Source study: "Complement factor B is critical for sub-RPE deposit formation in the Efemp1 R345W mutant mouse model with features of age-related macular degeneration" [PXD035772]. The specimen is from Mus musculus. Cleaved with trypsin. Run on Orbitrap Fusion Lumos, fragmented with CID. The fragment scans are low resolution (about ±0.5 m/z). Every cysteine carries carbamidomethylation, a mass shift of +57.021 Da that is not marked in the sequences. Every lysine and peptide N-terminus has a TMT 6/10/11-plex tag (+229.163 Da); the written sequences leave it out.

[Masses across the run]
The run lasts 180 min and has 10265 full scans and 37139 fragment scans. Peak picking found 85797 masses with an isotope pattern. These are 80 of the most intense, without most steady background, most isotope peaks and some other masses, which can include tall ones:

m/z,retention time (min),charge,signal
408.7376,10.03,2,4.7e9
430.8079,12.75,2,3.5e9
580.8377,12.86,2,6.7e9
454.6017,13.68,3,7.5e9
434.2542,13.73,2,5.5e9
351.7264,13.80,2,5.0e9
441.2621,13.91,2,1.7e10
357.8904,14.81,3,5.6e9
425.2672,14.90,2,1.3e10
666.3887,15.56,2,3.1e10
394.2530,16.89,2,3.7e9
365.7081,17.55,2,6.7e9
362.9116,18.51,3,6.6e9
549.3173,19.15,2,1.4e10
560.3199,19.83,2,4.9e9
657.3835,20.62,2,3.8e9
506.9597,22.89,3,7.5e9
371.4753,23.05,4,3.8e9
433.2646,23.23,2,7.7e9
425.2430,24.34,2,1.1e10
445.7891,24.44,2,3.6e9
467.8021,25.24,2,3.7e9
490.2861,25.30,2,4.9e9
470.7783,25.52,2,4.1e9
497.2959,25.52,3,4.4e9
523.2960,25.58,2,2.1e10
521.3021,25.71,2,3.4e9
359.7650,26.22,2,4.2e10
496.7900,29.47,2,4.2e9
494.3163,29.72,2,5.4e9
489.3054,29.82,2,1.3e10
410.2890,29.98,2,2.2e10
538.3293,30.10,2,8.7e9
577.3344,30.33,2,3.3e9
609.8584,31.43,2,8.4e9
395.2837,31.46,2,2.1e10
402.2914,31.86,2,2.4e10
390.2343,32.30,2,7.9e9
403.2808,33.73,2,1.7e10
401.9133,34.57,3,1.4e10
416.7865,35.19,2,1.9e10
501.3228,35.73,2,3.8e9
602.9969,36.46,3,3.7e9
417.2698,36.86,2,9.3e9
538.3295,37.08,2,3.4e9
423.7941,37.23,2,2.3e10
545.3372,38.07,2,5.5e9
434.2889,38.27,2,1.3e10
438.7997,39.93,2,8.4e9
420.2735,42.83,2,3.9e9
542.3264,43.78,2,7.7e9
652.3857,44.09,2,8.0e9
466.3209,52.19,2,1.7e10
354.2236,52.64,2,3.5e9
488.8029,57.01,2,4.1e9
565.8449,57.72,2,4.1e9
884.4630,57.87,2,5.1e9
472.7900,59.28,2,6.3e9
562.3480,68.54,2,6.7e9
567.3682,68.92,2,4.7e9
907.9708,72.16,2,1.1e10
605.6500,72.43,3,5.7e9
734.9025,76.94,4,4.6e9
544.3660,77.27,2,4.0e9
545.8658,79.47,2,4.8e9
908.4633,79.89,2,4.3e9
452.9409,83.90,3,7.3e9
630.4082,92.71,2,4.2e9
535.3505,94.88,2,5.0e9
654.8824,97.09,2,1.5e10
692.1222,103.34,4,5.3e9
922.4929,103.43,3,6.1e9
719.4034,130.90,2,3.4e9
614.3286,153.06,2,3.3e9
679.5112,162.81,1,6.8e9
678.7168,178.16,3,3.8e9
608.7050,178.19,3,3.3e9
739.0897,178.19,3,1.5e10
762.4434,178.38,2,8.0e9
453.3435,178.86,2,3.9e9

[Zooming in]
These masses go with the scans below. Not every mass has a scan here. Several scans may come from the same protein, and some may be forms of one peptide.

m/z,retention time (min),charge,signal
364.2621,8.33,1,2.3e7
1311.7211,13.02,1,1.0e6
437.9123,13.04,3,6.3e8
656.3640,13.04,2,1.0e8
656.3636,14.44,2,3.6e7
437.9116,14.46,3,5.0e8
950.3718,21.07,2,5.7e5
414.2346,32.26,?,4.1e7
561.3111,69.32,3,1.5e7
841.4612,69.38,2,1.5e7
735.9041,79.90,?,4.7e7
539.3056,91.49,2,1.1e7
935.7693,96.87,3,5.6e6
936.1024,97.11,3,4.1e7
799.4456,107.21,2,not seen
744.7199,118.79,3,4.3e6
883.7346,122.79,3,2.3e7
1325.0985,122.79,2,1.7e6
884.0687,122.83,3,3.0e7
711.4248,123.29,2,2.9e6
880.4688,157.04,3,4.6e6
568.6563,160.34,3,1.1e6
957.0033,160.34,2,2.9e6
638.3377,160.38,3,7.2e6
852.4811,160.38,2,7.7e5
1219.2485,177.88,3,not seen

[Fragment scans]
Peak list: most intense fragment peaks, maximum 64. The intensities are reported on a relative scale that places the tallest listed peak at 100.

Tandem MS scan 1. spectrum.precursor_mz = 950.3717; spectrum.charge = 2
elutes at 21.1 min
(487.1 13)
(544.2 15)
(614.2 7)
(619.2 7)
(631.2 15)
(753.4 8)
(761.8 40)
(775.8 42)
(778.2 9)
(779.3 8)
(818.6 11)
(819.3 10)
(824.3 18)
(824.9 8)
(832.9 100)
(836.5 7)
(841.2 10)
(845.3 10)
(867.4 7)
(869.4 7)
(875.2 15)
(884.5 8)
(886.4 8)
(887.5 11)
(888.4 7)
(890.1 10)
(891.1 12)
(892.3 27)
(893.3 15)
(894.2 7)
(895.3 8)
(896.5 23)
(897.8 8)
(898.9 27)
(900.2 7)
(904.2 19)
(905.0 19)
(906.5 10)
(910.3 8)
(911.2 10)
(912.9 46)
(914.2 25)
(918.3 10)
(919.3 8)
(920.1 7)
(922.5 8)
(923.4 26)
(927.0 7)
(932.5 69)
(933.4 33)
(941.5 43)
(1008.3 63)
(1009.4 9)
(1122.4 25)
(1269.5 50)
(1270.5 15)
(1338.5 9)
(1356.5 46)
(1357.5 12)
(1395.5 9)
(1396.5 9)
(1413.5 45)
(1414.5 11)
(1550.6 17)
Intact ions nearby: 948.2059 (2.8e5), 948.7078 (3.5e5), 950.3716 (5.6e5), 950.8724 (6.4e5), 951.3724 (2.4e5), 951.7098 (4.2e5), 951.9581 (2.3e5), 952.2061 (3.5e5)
Peaks accounted for:
| m/z | ion |
|---|---|
| 487.1 | y4 |
| 544.2 | y5 +G |
| 631.2 | y6 +S |
| 778.2 | y7 +F |
| 892.3 | y8 +N |
| 619.2 | b3 +TCQ |
| 893.3 | b5 +CN |
| 1008.3 | b6 +D |
| 1122.4 | b7 +N |
| 1269.5 | b8 +F |
| 1356.5 | b9 +S |
| 1413.5 | b10 +G |
| 1550.6 | b11 +H |
| 775.8 | b11^2+ |
| 832.9 | b12^2+ +N |
| 912.9 | b13^2+ +C |
| 614.2 | y6-NH3 |
| 1338.5 | b9-H2O |
| 1395.5 | b10-H2O |
| 941.5 | precursor-H2O^2+ |
| 894.2 | b5 iso1 |
| 1009.4 | b6 iso1 |
| 1270.5 | b8 iso1 |
| 1357.5 | b9 iso1 |
| 1414.5 | b10 iso1 |
Shortlist:
1. TCQCNDNFSGHNCG, 99%
From: 5,6-dihydroxyindole-2-carboxylic acid oxidase (Tyrp1, P07147)

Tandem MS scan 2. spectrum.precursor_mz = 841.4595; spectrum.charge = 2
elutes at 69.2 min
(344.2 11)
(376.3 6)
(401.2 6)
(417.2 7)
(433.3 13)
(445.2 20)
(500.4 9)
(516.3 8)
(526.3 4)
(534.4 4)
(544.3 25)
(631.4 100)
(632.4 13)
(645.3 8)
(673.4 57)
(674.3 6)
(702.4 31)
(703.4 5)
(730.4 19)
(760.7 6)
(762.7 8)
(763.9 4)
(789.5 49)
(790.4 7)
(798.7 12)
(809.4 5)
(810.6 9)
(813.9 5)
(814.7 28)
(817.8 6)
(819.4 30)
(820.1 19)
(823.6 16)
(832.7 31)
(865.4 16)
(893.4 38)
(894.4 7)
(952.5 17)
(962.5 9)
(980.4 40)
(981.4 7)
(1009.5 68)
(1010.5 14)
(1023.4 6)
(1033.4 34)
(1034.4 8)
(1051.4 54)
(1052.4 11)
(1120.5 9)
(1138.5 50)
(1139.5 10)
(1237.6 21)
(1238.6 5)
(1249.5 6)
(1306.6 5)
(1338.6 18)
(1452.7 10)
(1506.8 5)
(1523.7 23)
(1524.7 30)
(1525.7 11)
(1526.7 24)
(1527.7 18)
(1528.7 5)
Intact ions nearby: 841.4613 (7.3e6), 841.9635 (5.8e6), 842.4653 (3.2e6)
Peaks accounted for:
| m/z | ion |
|---|---|
| 376.3 | y1 +K |
| 433.3 | y2 +G |
| 534.4 | y3 +T |
| 631.4 | y4 +P |
| 702.4 | y5 +A |
| 789.5 | y6 +S |
| 952.5 | y7 +Y |
| 1009.5 | y8 +G |
| 1138.5 | y9 +E |
| 1237.6 | y10 +V |
| 1338.6 | y11 +T |
| 344.2 | b1 +N |
| 445.2 | b2 +T |
| 544.3 | b3 +V |
| 673.4 | b4 +E |
| 730.4 | b5 +G |
| 893.4 | b6 +Y |
| 980.4 | b7 +S |
| 1051.4 | b8 +A |
| 1249.5 | b10 +PT |
| 1306.6 | b11 +G |
| 526.3 | b3-H2O |
| 962.5 | b7-H2O |
| 1033.4 | b8-H2O |
| 417.2 | a2 |
| 645.3 | a4 |
| 865.4 | a6 |
| 1023.4 | a8 |
| 1120.5 | y9-H2O or a9 |
| 832.7 | precursor-H2O^2+ |
| 632.4 | y4 iso1 |
| 674.3 | b4 iso1 |
| 703.4 | y5 iso1 |
| 790.4 | y6 iso1 |
| 894.4 | b6 iso1 |
| 981.4 | b7 iso1 |
| 1010.5 | y8 iso1 |
| 1052.4 | b8 iso1 |
| 1139.5 | y9 iso1 |
| 1238.6 | y10 iso1 |
Shortlist:
1. NTVEGYSAPTGK, 99%
From: 5,6-dihydroxyindole-2-carboxylic acid oxidase (Tyrp1, P07147)

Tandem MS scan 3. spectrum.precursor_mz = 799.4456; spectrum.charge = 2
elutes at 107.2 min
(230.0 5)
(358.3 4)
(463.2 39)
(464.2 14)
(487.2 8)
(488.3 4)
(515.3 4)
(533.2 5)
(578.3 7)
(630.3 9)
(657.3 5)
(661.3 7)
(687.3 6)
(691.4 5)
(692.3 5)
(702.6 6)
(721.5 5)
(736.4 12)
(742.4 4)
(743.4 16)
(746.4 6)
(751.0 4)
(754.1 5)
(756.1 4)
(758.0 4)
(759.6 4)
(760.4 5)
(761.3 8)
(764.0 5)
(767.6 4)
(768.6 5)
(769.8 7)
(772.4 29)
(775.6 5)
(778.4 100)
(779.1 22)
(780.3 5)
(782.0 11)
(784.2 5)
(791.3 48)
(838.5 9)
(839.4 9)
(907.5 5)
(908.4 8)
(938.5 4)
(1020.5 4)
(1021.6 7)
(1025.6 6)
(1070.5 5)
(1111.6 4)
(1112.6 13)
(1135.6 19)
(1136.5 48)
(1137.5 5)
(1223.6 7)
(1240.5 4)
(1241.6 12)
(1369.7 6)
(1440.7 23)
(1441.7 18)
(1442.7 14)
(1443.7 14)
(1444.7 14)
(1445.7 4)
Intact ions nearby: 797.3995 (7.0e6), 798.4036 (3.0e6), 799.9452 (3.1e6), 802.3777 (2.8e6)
Peaks accounted for:
| m/z | ion |
|---|---|
| 463.2 | y2 +SK |
| 578.3 | y3 +D |
| 691.4 | y4 +L |
| 838.5 | y5 +F |
| 1111.6 | y8 +SSV |
| 1240.5 | y9 +E |
| 487.2 | b2 +QE |
| 661.3 | b4 +SS |
| 760.4 | b5 +V |
| 907.5 | b6 +F |
| 1020.5 | b7 +L |
| 1135.6 | b8 +D |
| 1223.6 | y9-NH3 |
| 742.4 | b5-H2O |
| 743.4 | b5-NH3 |
| 791.3 | precursor-NH3^2+ |
| 464.2 | y2 iso1 |
Shortlist:
1. QESSVFLDSK, 99%
From: Arf-GAP with coiled-coil, ANK repeat and PH domain-containing protein 2 (Acap2, Q6ZQK5)

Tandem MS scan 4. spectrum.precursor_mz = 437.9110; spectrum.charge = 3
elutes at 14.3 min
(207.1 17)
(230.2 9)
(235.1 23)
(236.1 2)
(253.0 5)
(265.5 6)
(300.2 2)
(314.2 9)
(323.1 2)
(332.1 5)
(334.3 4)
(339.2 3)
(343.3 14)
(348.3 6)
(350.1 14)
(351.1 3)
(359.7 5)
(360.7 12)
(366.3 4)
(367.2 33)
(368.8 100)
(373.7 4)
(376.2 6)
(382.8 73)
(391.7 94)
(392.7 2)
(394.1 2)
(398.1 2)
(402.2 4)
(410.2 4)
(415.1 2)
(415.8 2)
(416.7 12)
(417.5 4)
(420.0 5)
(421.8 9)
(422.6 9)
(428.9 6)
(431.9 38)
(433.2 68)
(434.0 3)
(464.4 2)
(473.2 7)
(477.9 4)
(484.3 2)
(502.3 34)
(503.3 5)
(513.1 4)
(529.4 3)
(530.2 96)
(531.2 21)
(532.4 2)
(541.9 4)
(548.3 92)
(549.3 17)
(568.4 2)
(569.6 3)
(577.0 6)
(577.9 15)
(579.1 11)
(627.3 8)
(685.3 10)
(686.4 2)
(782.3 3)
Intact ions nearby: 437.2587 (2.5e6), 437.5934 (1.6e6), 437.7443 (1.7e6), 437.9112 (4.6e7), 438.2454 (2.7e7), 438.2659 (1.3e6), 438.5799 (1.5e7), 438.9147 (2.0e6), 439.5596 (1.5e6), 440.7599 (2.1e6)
Peaks accounted for:
| m/z | ion |
|---|---|
| 376.2 | y1 +K |
| 433.2 | y2 +G |
| 548.3 | y3 +D |
| 685.3 | y4 +H |
| 343.3 | y4^2+ |
| 782.3 | y5 +P |
| 391.7 | y5^2+ |
| 473.2 | y6^2+ +Y |
| 367.2 | b1 +H |
| 530.2 | b2 +Y |
| 627.3 | b3 +P |
| 314.2 | b3^2+ |
| 382.8 | b4^2+ +H |
| 339.2 | a1 |
| 502.3 | a2 |
| 431.9 | precursor-H2O^3+ |
| 434.0 | y2 iso1 |
| 549.3 | y3 iso1 |
| 686.4 | y4 iso1 |
Shortlist:
1. HYPHDGK, 99%
From: 5,6-dihydroxyindole-2-carboxylic acid oxidase (Tyrp1, P07147)

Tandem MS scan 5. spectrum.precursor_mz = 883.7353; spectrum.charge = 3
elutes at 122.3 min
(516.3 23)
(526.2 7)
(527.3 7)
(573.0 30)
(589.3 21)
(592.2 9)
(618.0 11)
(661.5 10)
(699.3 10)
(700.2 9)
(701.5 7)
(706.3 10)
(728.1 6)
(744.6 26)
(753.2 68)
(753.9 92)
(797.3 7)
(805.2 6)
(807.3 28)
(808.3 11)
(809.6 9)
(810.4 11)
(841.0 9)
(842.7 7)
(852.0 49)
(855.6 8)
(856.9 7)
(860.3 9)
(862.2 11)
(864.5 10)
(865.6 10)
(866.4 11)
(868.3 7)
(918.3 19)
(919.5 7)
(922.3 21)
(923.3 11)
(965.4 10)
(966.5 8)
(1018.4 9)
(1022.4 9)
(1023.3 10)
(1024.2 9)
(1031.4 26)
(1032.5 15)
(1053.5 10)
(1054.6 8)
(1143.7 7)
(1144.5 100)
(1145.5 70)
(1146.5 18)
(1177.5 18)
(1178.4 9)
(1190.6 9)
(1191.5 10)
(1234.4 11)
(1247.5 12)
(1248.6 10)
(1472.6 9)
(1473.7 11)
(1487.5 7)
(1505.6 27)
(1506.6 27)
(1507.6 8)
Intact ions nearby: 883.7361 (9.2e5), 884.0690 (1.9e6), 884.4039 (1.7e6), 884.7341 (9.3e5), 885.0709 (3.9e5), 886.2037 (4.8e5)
Peaks accounted for:
| m/z | ion |
|---|---|
| 807.3 | y8 |
| 922.3 | y9 +D |
| 1023.3 | y10 +T |
| 1177.5 | y12 +PG |
| 589.3 | y12^2+ |
| 1234.4 | y13 +G |
| 618.0 | y13^2+ |
| 661.5 | y14^2+ +S |
| 1505.6 | y16 +PS |
| 753.2 | y16^2+ |
| 866.4 | y18^2+ +LL |
| 706.3 | b4 |
| 918.3 | b6 +PD |
| 1031.4 | b7 +L |
| 1144.5 | b8 +L |
| 573.0 | b8^2+ |
| 1472.6 | b12 |
| 864.5 | b15^2+ +PGT |
| 1487.5 | y16-H2O |
| 808.3 | y8 iso1 |
| 919.5 | b6 iso1 |
| 923.3 | y9 iso1 |
| 1032.5 | b7 iso1 |
| 1145.5 | b8 iso1 |
| 1178.4 | y12 iso1 |
| 1506.6 | y16 iso1 |
Shortlist:
1. GVCCPDLLPSSGPGTDPCGSSSGR, 90%
From: 5,6-dihydroxyindole-2-carboxylic acid oxidase (Tyrp1, P07147)

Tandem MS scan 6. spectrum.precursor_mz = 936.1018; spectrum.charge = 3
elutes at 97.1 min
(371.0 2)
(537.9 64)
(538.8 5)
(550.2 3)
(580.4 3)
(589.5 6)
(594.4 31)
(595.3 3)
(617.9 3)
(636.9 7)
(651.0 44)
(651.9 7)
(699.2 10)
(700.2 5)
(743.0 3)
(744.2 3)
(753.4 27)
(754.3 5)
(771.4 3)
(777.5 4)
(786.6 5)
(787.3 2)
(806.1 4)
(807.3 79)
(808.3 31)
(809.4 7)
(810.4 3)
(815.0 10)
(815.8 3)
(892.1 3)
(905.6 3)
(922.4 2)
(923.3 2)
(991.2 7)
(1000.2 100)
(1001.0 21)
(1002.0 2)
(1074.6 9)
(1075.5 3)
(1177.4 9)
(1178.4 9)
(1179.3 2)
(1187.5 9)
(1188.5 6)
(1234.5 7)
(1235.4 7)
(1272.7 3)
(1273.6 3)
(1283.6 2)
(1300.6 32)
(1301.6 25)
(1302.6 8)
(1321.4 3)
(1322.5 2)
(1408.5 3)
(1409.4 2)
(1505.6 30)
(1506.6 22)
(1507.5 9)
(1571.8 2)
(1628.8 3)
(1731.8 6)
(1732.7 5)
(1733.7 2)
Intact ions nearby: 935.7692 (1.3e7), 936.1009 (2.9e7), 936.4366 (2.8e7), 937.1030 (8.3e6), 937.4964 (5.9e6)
Peaks accounted for:
| m/z | ion |
|---|---|
| 550.2 | y6 |
| 807.3 | y8 +PC |
| 922.4 | y9 +D |
| 1177.4 | y12 +PGT |
| 589.5 | y12^2+ |
| 1234.5 | y13 +G |
| 617.9 | y13^2+ |
| 1321.4 | y14 +S |
| 1408.5 | y15 +S |
| 1505.6 | y16 +P |
| 753.4 | y16^2+ |
| 1731.8 | y18 +LL |
| 1074.6 | b7 |
| 537.9 | b7^2+ |
| 1187.5 | b8 +L |
| 594.4 | b8^2+ |
| 1300.6 | b9 +L |
| 651.0 | b9^2+ |
| 699.2 | b10^2+ +P |
| 743.0 | b11^2+ +S |
| 1571.8 | b12 +S |
| 786.6 | b12^2+ |
| 1628.8 | b13 +G |
| 815.0 | b13^2+ |
| 892.1 | b15^2+ +PG |
| 1000.2 | b17^2+ +TD |
| 1283.6 | b9-NH3 |
| 777.5 | b12-H2O^2+ |
| 808.3 | y8 iso1 |
| 1075.5 | b7 iso1 |
| 1178.4 | y12 iso1 |
| 1188.5 | b8 iso1 |
| 1235.4 | y13 iso1 |
| 1301.6 | b9 iso1 |
| 1322.5 | y14 iso1 |
| 1409.4 | y15 iso1 |
| 1506.6 | y16 iso1 |
| 1732.7 | y18 iso1 |
Shortlist:
1. RGVCCPDLLPSSGPGTDPCGSSSGR picked at isotope +1, 90%
From: 5,6-dihydroxyindole-2-carboxylic acid oxidase (Tyrp1, P07147)

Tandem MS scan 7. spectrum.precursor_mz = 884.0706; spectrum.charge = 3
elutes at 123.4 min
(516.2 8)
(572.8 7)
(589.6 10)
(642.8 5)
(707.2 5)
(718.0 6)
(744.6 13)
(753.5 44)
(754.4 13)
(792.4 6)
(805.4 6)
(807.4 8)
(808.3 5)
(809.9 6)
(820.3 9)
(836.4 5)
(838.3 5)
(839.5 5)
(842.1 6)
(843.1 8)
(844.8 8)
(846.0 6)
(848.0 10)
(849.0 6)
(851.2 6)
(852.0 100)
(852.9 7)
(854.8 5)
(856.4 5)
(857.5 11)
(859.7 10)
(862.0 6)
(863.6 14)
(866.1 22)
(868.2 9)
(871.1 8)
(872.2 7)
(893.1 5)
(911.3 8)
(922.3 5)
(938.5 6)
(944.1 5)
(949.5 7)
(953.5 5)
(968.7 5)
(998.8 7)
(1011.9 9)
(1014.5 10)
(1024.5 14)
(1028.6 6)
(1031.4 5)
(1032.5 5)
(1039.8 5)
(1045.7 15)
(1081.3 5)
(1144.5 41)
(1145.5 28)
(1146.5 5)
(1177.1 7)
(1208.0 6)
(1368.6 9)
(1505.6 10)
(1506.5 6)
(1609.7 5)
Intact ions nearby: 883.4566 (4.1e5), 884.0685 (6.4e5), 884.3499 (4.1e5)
Peaks accounted for:
| m/z | ion |
|---|---|
| 807.4 | y8 |
| 589.6 | y12^2+ |
| 1505.6 | y16 |
| 753.5 | y16^2+ |
| 809.9 | y17^2+ +L |
| 1031.4 | b7 |
| 1144.5 | b8 +L |
| 857.5 | y18-H2O^2+ |
| 744.6 | y16-H2O^2+ or y16-NH3^2+ |
| 808.3 | y8 iso1 |
| 1145.5 | b8 iso1 |
| 1506.5 | y16 iso1 |
Shortlist:
1. GVCCPDLLPSSGPGTDPCGSSSGR picked at isotope +1, 65%
From: 5,6-dihydroxyindole-2-carboxylic acid oxidase (Tyrp1, P07147), if the peptide is right

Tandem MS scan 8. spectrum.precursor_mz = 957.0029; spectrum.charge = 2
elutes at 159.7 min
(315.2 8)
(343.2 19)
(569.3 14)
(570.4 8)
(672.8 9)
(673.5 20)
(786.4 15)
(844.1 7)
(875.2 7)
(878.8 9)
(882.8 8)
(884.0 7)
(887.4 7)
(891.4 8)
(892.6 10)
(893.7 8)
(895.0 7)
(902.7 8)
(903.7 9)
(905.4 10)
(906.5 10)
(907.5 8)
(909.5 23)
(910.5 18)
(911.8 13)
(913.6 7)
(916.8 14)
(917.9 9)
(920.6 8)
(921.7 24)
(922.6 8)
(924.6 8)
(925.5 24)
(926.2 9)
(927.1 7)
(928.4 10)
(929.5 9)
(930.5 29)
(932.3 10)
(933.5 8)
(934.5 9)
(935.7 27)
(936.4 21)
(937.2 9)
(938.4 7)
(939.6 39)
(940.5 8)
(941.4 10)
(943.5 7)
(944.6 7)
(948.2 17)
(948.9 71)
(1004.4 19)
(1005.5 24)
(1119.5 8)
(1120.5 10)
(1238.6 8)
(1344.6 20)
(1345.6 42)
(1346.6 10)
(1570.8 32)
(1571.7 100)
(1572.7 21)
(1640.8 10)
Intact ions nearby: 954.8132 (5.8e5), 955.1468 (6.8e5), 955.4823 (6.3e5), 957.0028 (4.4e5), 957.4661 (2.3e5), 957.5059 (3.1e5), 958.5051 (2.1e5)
Peaks accounted for:
| m/z | ion |
|---|---|
| 905.4 | y7 |
| 1004.4 | y8 +V |
| 1119.5 | y9 +D |
| 1344.6 | y11 +PQ |
| 672.8 | y11^2+ |
| 1570.8 | y13 +PE |
| 343.2 | b1 +L |
| 569.3 | b3 +PE |
| 909.5 | b6 +PQD |
| 887.4 | y7-H2O |
| 891.4 | b6-H2O |
| 315.2 | a1 |
| 786.4 | y6-H2O or y13^2+ |
| 948.2 | precursor-H2O^2+ |
| 948.9 | precursor-NH3^2+ |
Shortlist:
1. LPEPQDVTQCLEVR, 90%
From: 5,6-dihydroxyindole-2-carboxylic acid oxidase (Tyrp1, P07147)

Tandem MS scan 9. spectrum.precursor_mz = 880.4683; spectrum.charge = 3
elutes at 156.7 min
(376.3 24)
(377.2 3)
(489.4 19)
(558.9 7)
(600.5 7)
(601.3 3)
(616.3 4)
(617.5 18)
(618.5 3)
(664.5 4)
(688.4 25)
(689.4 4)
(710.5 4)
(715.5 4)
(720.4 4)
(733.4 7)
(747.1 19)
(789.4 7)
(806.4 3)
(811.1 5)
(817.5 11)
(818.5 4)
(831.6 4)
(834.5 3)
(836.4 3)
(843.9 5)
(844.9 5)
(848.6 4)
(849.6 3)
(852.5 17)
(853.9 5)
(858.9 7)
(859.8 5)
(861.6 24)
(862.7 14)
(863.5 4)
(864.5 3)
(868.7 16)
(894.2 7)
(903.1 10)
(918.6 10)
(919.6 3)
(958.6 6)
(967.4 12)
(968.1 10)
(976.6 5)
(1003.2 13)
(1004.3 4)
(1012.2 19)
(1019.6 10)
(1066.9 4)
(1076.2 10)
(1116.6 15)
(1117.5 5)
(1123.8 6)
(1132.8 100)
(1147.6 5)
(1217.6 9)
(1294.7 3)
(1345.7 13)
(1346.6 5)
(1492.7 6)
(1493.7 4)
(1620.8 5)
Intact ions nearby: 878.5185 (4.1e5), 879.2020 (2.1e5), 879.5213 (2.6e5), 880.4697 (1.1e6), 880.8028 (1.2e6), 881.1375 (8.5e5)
Peaks accounted for:
| m/z | ion |
|---|---|
| 376.3 | y1 +K |
| 489.4 | y2 +L |
| 617.5 | y3 +Q |
| 688.4 | y4 +A |
| 817.5 | y5 +E |
| 918.6 | y6 +T |
| 1019.6 | y7 +T |
| 1147.6 | y8 +Q |
| 1294.7 | y9 +F |
| 1116.6 | b8 |
| 1217.6 | b9 +T |
| 1345.7 | b10 +Q |
| 1492.7 | b11 +F |
| 747.1 | b11^2+ |
| 1620.8 | b12 +Q |
| 811.1 | b12^2+ |
| 861.6 | b13^2+ +T |
| 1012.2 | b16^2+ +TEA |
| 1076.2 | b17^2+ +Q |
| 1132.8 | b18^2+ +L |
| 664.5 | b10-H2O^2+ |
| 852.5 | b13-H2O^2+ |
| 903.1 | b14-H2O^2+ |
| 1003.2 | b16-H2O^2+ |
| 967.4 | b15-H2O^2+ or y15-H2O^2+ |
| 377.2 | y1 iso1 |
| 618.5 | y3 iso1 |
| 689.4 | y4 iso1 |
| 818.5 | y5 iso1 |
| 919.6 | y6 iso1 |
| 1117.5 | b8 iso1 |
| 1346.6 | b10 iso1 |
| 1493.7 | b11 iso1 |
Shortlist:
1. LEESSNNLTQFQTTEAQLK, 99%
From: Dystonin (Dst, Q91ZU6)

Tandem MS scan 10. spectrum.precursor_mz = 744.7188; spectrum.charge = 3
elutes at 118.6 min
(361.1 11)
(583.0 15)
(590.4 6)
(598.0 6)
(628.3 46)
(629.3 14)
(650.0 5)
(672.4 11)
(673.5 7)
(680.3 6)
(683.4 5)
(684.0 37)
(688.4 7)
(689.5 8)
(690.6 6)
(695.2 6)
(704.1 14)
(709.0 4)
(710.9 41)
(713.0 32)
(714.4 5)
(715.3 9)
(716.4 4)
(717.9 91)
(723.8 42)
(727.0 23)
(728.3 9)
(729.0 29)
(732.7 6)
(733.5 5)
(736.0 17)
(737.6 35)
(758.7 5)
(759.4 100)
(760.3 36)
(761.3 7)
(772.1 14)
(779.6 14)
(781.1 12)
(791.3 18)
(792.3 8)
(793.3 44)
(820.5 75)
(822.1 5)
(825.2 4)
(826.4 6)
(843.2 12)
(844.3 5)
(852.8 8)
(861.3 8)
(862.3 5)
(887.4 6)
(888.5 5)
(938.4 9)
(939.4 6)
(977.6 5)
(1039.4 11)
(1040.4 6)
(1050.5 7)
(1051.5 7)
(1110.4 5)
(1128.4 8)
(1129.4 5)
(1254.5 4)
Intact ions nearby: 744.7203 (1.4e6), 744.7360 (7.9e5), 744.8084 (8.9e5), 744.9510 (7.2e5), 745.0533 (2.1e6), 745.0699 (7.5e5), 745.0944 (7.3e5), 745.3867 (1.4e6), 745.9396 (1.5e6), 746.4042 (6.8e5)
Peaks accounted for: no assignments
Shortlist: unassigned

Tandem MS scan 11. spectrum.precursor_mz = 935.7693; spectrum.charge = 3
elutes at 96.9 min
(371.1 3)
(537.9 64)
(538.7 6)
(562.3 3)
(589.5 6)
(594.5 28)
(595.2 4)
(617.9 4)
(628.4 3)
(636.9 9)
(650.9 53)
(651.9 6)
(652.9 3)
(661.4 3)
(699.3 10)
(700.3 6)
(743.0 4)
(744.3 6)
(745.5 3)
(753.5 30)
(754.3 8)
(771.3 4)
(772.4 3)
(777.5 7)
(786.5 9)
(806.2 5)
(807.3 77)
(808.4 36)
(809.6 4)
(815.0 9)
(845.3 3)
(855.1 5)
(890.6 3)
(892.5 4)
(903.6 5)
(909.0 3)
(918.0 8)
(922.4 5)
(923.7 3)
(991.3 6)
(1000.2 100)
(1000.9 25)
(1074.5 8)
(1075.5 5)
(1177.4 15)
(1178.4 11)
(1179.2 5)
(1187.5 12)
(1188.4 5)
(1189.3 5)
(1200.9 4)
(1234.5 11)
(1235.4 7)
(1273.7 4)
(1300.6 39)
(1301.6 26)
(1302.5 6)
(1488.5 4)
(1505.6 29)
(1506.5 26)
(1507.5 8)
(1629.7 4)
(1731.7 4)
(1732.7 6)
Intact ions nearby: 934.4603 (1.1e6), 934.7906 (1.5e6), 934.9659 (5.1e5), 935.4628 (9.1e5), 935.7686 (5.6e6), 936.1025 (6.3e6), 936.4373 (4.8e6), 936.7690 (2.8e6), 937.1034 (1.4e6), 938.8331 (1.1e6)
Relative to scan 5, this peptide measures about 156.10 Da heavier. The peaks in common include that scan's y8, y9, y12, y13, y13^2+, y14^2+, y16 and y16^2+. Moved by the same mass, divided by the ion's charge: that scan's b6 to 1074.5 (b7 here), b7 to 1187.5 (b8 here), b8 to 1300.6 (b9 here), b8^2+ to 650.9 (b9^2+ here).
Peaks accounted for:
| m/z | ion |
|---|---|
| 807.3 | y8 |
| 922.4 | y9 +D |
| 1177.4 | y12 +PGT |
| 1234.5 | y13 +G |
| 617.9 | y13^2+ |
| 661.4 | y14^2+ +S |
| 1505.6 | y16 +PS |
| 753.5 | y16^2+ |
| 1731.7 | y18 +LL |
| 1074.5 | b7 |
| 537.9 | b7^2+ |
| 1187.5 | b8 +L |
| 594.5 | b8^2+ |
| 1300.6 | b9 +L |
| 650.9 | b9^2+ |
| 699.3 | b10^2+ +P |
| 743.0 | b11^2+ +S |
| 786.5 | b12^2+ +S |
| 815.0 | b13^2+ +G |
| 1000.2 | b17^2+ |
| 1488.5 | y16-NH3 |
| 744.3 | y16-H2O^2+ |
| 845.3 | b5-NH3 |
| 777.5 | b12-H2O^2+ |
| 808.4 | y8 iso1 |
| 1075.5 | b7 iso1 |
| 1178.4 | y12 iso1 |
| 1188.4 | b8 iso1 |
| 1235.4 | y13 iso1 |
| 1301.6 | b9 iso1 |
| 1506.5 | y16 iso1 |
Shortlist:
1. RGVCCPDLLPSSGPGTDPCGSSSGR, 90%
From: 5,6-dihydroxyindole-2-carboxylic acid oxidase (Tyrp1, P07147)

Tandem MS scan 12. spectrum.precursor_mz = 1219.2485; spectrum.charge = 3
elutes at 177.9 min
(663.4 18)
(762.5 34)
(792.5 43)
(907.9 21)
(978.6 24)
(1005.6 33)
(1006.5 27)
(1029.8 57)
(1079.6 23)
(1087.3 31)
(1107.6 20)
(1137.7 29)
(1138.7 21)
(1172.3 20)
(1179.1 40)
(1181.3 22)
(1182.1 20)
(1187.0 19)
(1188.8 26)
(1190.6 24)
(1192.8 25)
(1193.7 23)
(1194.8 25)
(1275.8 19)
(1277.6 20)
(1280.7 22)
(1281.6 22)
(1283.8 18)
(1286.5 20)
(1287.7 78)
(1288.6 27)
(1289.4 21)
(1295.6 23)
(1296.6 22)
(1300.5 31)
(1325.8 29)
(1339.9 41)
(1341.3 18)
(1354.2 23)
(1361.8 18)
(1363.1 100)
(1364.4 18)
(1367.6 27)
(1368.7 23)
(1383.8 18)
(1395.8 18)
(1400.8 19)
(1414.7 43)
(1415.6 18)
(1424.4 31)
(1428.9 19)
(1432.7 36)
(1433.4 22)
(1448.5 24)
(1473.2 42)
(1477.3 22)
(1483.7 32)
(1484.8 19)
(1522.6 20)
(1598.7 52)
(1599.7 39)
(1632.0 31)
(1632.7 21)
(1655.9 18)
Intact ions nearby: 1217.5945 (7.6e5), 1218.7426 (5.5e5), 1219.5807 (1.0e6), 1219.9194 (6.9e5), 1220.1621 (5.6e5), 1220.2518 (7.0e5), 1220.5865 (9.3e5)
Peaks accounted for:
| m/z | ion |
|---|---|
| 663.4 | y3 +TWK |
| 792.5 | y4 +E |
| 978.6 | y6 +SV |
| 1079.6 | y7 +T |
| 1280.7 | y9 +SN |
| 1367.6 | y10 +S |
| 1655.9 | y13 +SSN |
| 1029.8 | y17^2+ |
| 1087.3 | y18^2+ +D |
| 1137.7 | y19^2+ +T |
| 1181.3 | y20^2+ +S |
| 1325.8 | y23^2+ +TTS |
| 762.5 | b5 |
| 1107.6 | b8 +PFT |
| 1295.6 | b10 +TS |
| 1483.7 | b12 +ST |
| 1598.7 | b13 +D |
| 1188.8 | b21^2+ |
| 1339.9 | b24^2+ +SNT |
| 1432.7 | b26^2+ +SV |
| 1190.6 | b9-H2O |
| 1277.6 | b10-H2O |
| 1632.0 | b29-H2O^2+ |
| 1281.6 | y9 iso1 |
| 1296.6 | b10 iso1 |
| 1368.7 | y10 iso1 |
| 1484.8 | b12 iso1 |
| 1599.7 | b13 iso1 |
Shortlist:
1. QTSTDPFTTSSTDPFSASSNSSNTSVETWK, 99%
From: Epidermal growth factor receptor substrate 15 (Eps15, P42567)

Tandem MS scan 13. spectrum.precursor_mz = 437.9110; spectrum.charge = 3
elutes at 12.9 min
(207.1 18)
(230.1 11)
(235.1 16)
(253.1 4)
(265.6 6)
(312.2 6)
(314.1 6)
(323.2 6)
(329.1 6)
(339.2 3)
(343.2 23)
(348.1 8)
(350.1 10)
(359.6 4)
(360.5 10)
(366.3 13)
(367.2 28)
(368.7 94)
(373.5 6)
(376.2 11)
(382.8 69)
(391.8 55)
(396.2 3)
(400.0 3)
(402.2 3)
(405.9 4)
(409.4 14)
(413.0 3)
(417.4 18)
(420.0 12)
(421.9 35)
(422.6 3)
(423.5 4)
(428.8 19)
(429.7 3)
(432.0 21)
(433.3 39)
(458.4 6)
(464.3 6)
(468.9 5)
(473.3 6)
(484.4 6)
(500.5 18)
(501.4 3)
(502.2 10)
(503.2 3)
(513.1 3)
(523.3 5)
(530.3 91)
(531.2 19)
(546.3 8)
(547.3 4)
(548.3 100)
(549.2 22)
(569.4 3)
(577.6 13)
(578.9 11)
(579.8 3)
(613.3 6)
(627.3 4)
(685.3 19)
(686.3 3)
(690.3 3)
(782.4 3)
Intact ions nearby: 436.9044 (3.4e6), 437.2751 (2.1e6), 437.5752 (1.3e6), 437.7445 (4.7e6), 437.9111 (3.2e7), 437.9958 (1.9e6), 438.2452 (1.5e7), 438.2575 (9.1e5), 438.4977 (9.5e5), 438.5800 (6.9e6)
The same precursor as scan 4. Recurring here: that scan's y1, y2, y3, y4, y4^2+, y5, y5^2+ and y6^2+.
Peaks accounted for:
| m/z | ion |
|---|---|
| 376.2 | y1 +K |
| 433.3 | y2 +G |
| 548.3 | y3 +D |
| 685.3 | y4 +H |
| 343.2 | y4^2+ |
| 782.4 | y5 +P |
| 391.8 | y5^2+ |
| 473.3 | y6^2+ +Y |
| 367.2 | b1 +H |
| 530.3 | b2 +Y |
| 627.3 | b3 +P |
| 382.8 | b4^2+ +H |
| 468.9 | b6^2+ +DG |
| 339.2 | a1 |
| 502.2 | a2 |
| 432.0 | precursor-H2O^3+ |
| 549.2 | y3 iso1 |
| 686.3 | y4 iso1 |
Shortlist:
1. HYPHDGK, 99%
From: 5,6-dihydroxyindole-2-carboxylic acid oxidase (Tyrp1, P07147)

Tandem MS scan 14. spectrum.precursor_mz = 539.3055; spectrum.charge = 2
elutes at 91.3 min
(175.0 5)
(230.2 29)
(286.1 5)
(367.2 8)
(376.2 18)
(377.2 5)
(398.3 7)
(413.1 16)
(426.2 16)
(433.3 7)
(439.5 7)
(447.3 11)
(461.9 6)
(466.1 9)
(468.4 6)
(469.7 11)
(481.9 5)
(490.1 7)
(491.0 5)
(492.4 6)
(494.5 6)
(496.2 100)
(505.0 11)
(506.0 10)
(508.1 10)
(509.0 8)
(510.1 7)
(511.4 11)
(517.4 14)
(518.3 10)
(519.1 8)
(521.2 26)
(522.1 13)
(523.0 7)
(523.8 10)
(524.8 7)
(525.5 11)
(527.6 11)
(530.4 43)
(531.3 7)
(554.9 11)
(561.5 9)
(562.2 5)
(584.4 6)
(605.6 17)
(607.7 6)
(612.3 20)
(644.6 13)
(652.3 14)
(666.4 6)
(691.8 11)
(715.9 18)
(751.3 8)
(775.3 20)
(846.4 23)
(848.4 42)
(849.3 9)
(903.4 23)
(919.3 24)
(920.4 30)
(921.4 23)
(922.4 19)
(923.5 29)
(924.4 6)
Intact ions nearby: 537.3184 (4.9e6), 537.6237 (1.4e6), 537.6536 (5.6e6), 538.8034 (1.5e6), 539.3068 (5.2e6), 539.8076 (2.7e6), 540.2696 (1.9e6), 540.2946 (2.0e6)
Peaks accounted for:
| m/z | ion |
|---|---|
| 175.0 | y1 +R |
| 466.1 | y4 +YAG |
| 652.3 | y5 +W |
| 751.3 | y6 +V |
| 376.2 | y6^2+ |
| 426.2 | b2 +PV |
| 612.3 | b3 +W |
| 775.3 | b4 +Y |
| 846.4 | b5 +A |
| 903.4 | b6 +G |
| 286.1 | y3-NH3 |
| 398.3 | a2 |
| 584.4 | a3 |
| 530.4 | precursor-H2O^2+ |
Shortlist:
1. PVWYAGR, 99%
From: 2-oxoglutarate dehydrogenase complex component E1 (Ogdh, Q60597)

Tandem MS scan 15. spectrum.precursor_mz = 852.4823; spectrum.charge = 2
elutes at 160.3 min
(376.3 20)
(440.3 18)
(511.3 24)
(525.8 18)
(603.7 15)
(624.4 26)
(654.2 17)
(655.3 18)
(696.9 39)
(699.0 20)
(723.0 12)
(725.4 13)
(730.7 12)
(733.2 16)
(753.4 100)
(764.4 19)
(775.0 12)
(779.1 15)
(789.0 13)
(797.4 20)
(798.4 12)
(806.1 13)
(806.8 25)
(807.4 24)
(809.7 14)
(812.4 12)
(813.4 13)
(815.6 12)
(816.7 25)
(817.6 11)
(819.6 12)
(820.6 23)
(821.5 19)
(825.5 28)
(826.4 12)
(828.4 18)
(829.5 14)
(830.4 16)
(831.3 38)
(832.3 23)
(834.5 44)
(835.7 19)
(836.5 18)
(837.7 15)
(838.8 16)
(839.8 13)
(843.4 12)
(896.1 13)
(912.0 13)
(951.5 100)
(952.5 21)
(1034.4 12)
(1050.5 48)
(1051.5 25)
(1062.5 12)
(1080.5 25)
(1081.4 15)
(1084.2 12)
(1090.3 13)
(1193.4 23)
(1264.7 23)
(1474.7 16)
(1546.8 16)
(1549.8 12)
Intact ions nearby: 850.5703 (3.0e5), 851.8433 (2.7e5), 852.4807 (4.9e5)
Peaks accounted for:
| m/z | ion |
|---|---|
| 376.3 | y1 +K |
| 951.5 | y6 |
| 1080.5 | y7 +E |
| 1193.4 | y8 +L |
| 1264.7 | y9 +A |
| 440.3 | b2 +PI |
| 511.3 | b3 +A |
| 624.4 | b4 +L |
| 753.4 | b5 +E |
| 1062.5 | y7-H2O |
| 843.4 | precursor-H2O^2+ |
| 952.5 | y6 iso1 |
| 1081.4 | y7 iso1 |
Shortlist:
1. PIALEPCFGNK, 98%
From: Attractin (Atrn, Q9WU60)

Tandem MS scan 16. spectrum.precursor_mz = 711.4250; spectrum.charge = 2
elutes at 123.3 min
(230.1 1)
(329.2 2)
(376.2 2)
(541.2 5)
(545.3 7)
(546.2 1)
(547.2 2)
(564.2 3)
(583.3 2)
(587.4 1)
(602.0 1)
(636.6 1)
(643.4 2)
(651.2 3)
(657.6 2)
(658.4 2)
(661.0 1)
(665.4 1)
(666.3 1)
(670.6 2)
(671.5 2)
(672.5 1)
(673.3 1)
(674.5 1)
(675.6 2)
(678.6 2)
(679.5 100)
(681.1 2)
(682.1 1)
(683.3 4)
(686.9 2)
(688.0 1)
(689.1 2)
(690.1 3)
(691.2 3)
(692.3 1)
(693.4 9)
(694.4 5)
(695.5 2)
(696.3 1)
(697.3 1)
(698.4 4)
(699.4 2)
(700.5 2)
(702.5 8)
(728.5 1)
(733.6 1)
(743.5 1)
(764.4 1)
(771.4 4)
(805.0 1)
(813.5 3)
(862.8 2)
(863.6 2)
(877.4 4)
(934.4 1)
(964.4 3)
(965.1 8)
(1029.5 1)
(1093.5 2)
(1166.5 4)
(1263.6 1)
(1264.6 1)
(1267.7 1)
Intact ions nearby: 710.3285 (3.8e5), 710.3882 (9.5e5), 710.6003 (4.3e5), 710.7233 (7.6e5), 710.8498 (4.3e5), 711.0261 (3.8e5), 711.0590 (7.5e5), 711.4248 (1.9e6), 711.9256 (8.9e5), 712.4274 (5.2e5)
Peaks accounted for:
| m/z | ion |
|---|---|
| 376.2 | y1 +K |
| 651.2 | y3 +M(ox)Q |
| 877.4 | y5 +II |
| 1093.5 | y7 +TD |
| 545.3 | b3 +VTD |
| 658.4 | b4 +I |
| 771.4 | b5 +I |
| 702.5 | precursor-H2O^2+ |
| 546.2 | b3 iso1 |
Shortlist:
1. VTDIIM(ox)QK, 90%
From: Kinesin-like protein KIF21A (Kif21a, Q9QXL2)

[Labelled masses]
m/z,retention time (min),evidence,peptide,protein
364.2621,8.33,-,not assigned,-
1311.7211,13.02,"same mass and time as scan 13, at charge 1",HYPHDGK,Tyrp1
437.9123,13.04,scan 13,HYPHDGK,Tyrp1
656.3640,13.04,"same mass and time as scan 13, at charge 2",HYPHDGK,Tyrp1
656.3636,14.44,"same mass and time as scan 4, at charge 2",HYPHDGK,Tyrp1
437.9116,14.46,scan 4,HYPHDGK,Tyrp1
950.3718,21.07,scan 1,TCQCNDNFSGHNCG,Tyrp1
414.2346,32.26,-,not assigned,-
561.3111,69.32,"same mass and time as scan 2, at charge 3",NTVEGYSAPTGK,Tyrp1
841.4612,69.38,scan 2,NTVEGYSAPTGK,Tyrp1
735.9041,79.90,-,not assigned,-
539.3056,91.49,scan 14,PVWYAGR,Ogdh
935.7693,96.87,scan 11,RGVCCPDLLPSSGPGTDPCGSSSGR,Tyrp1
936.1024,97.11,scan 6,RGVCCPDLLPSSGPGTDPCGSSSGR picked at isotope +1,Tyrp1
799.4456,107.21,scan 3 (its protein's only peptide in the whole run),QESSVFLDSK,Acap2 (rests on one peptide)
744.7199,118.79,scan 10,not assigned,-
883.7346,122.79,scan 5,GVCCPDLLPSSGPGTDPCGSSSGR,Tyrp1
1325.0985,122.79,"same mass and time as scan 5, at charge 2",GVCCPDLLPSSGPGTDPCGSSSGR,Tyrp1
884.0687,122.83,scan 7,GVCCPDLLPSSGPGTDPCGSSSGR picked at isotope +1 (uncertain),"Tyrp1, if the peptide is right"
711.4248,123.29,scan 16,VTDIIM(ox)QK,Kif21a
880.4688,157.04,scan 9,LEESSNNLTQFQTTEAQLK,Dst
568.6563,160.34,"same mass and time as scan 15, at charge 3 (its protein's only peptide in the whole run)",PIALEPCFGNK,Atrn (rests on one peptide)
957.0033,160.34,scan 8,LPEPQDVTQCLEVR,Tyrp1
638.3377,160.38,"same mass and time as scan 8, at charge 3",LPEPQDVTQCLEVR,Tyrp1
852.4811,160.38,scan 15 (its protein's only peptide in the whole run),PIALEPCFGNK,Atrn (rests on one peptide)
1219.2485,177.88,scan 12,QTSTDPFTTSSTDPFSASSNSSNTSVETWK,Eps15

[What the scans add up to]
- Scans 1, 2, 4, 5, 6, 8, 11 and 13: 6 peptides of 5,6-dihydroxyindole-2-carboxylic acid oxidase (Tyrp1, P07147). These scans cover residues 38-62, 78-84, 98-111, 327-340 and 357-368 of its 537 residues. Scan 7 may belong here too.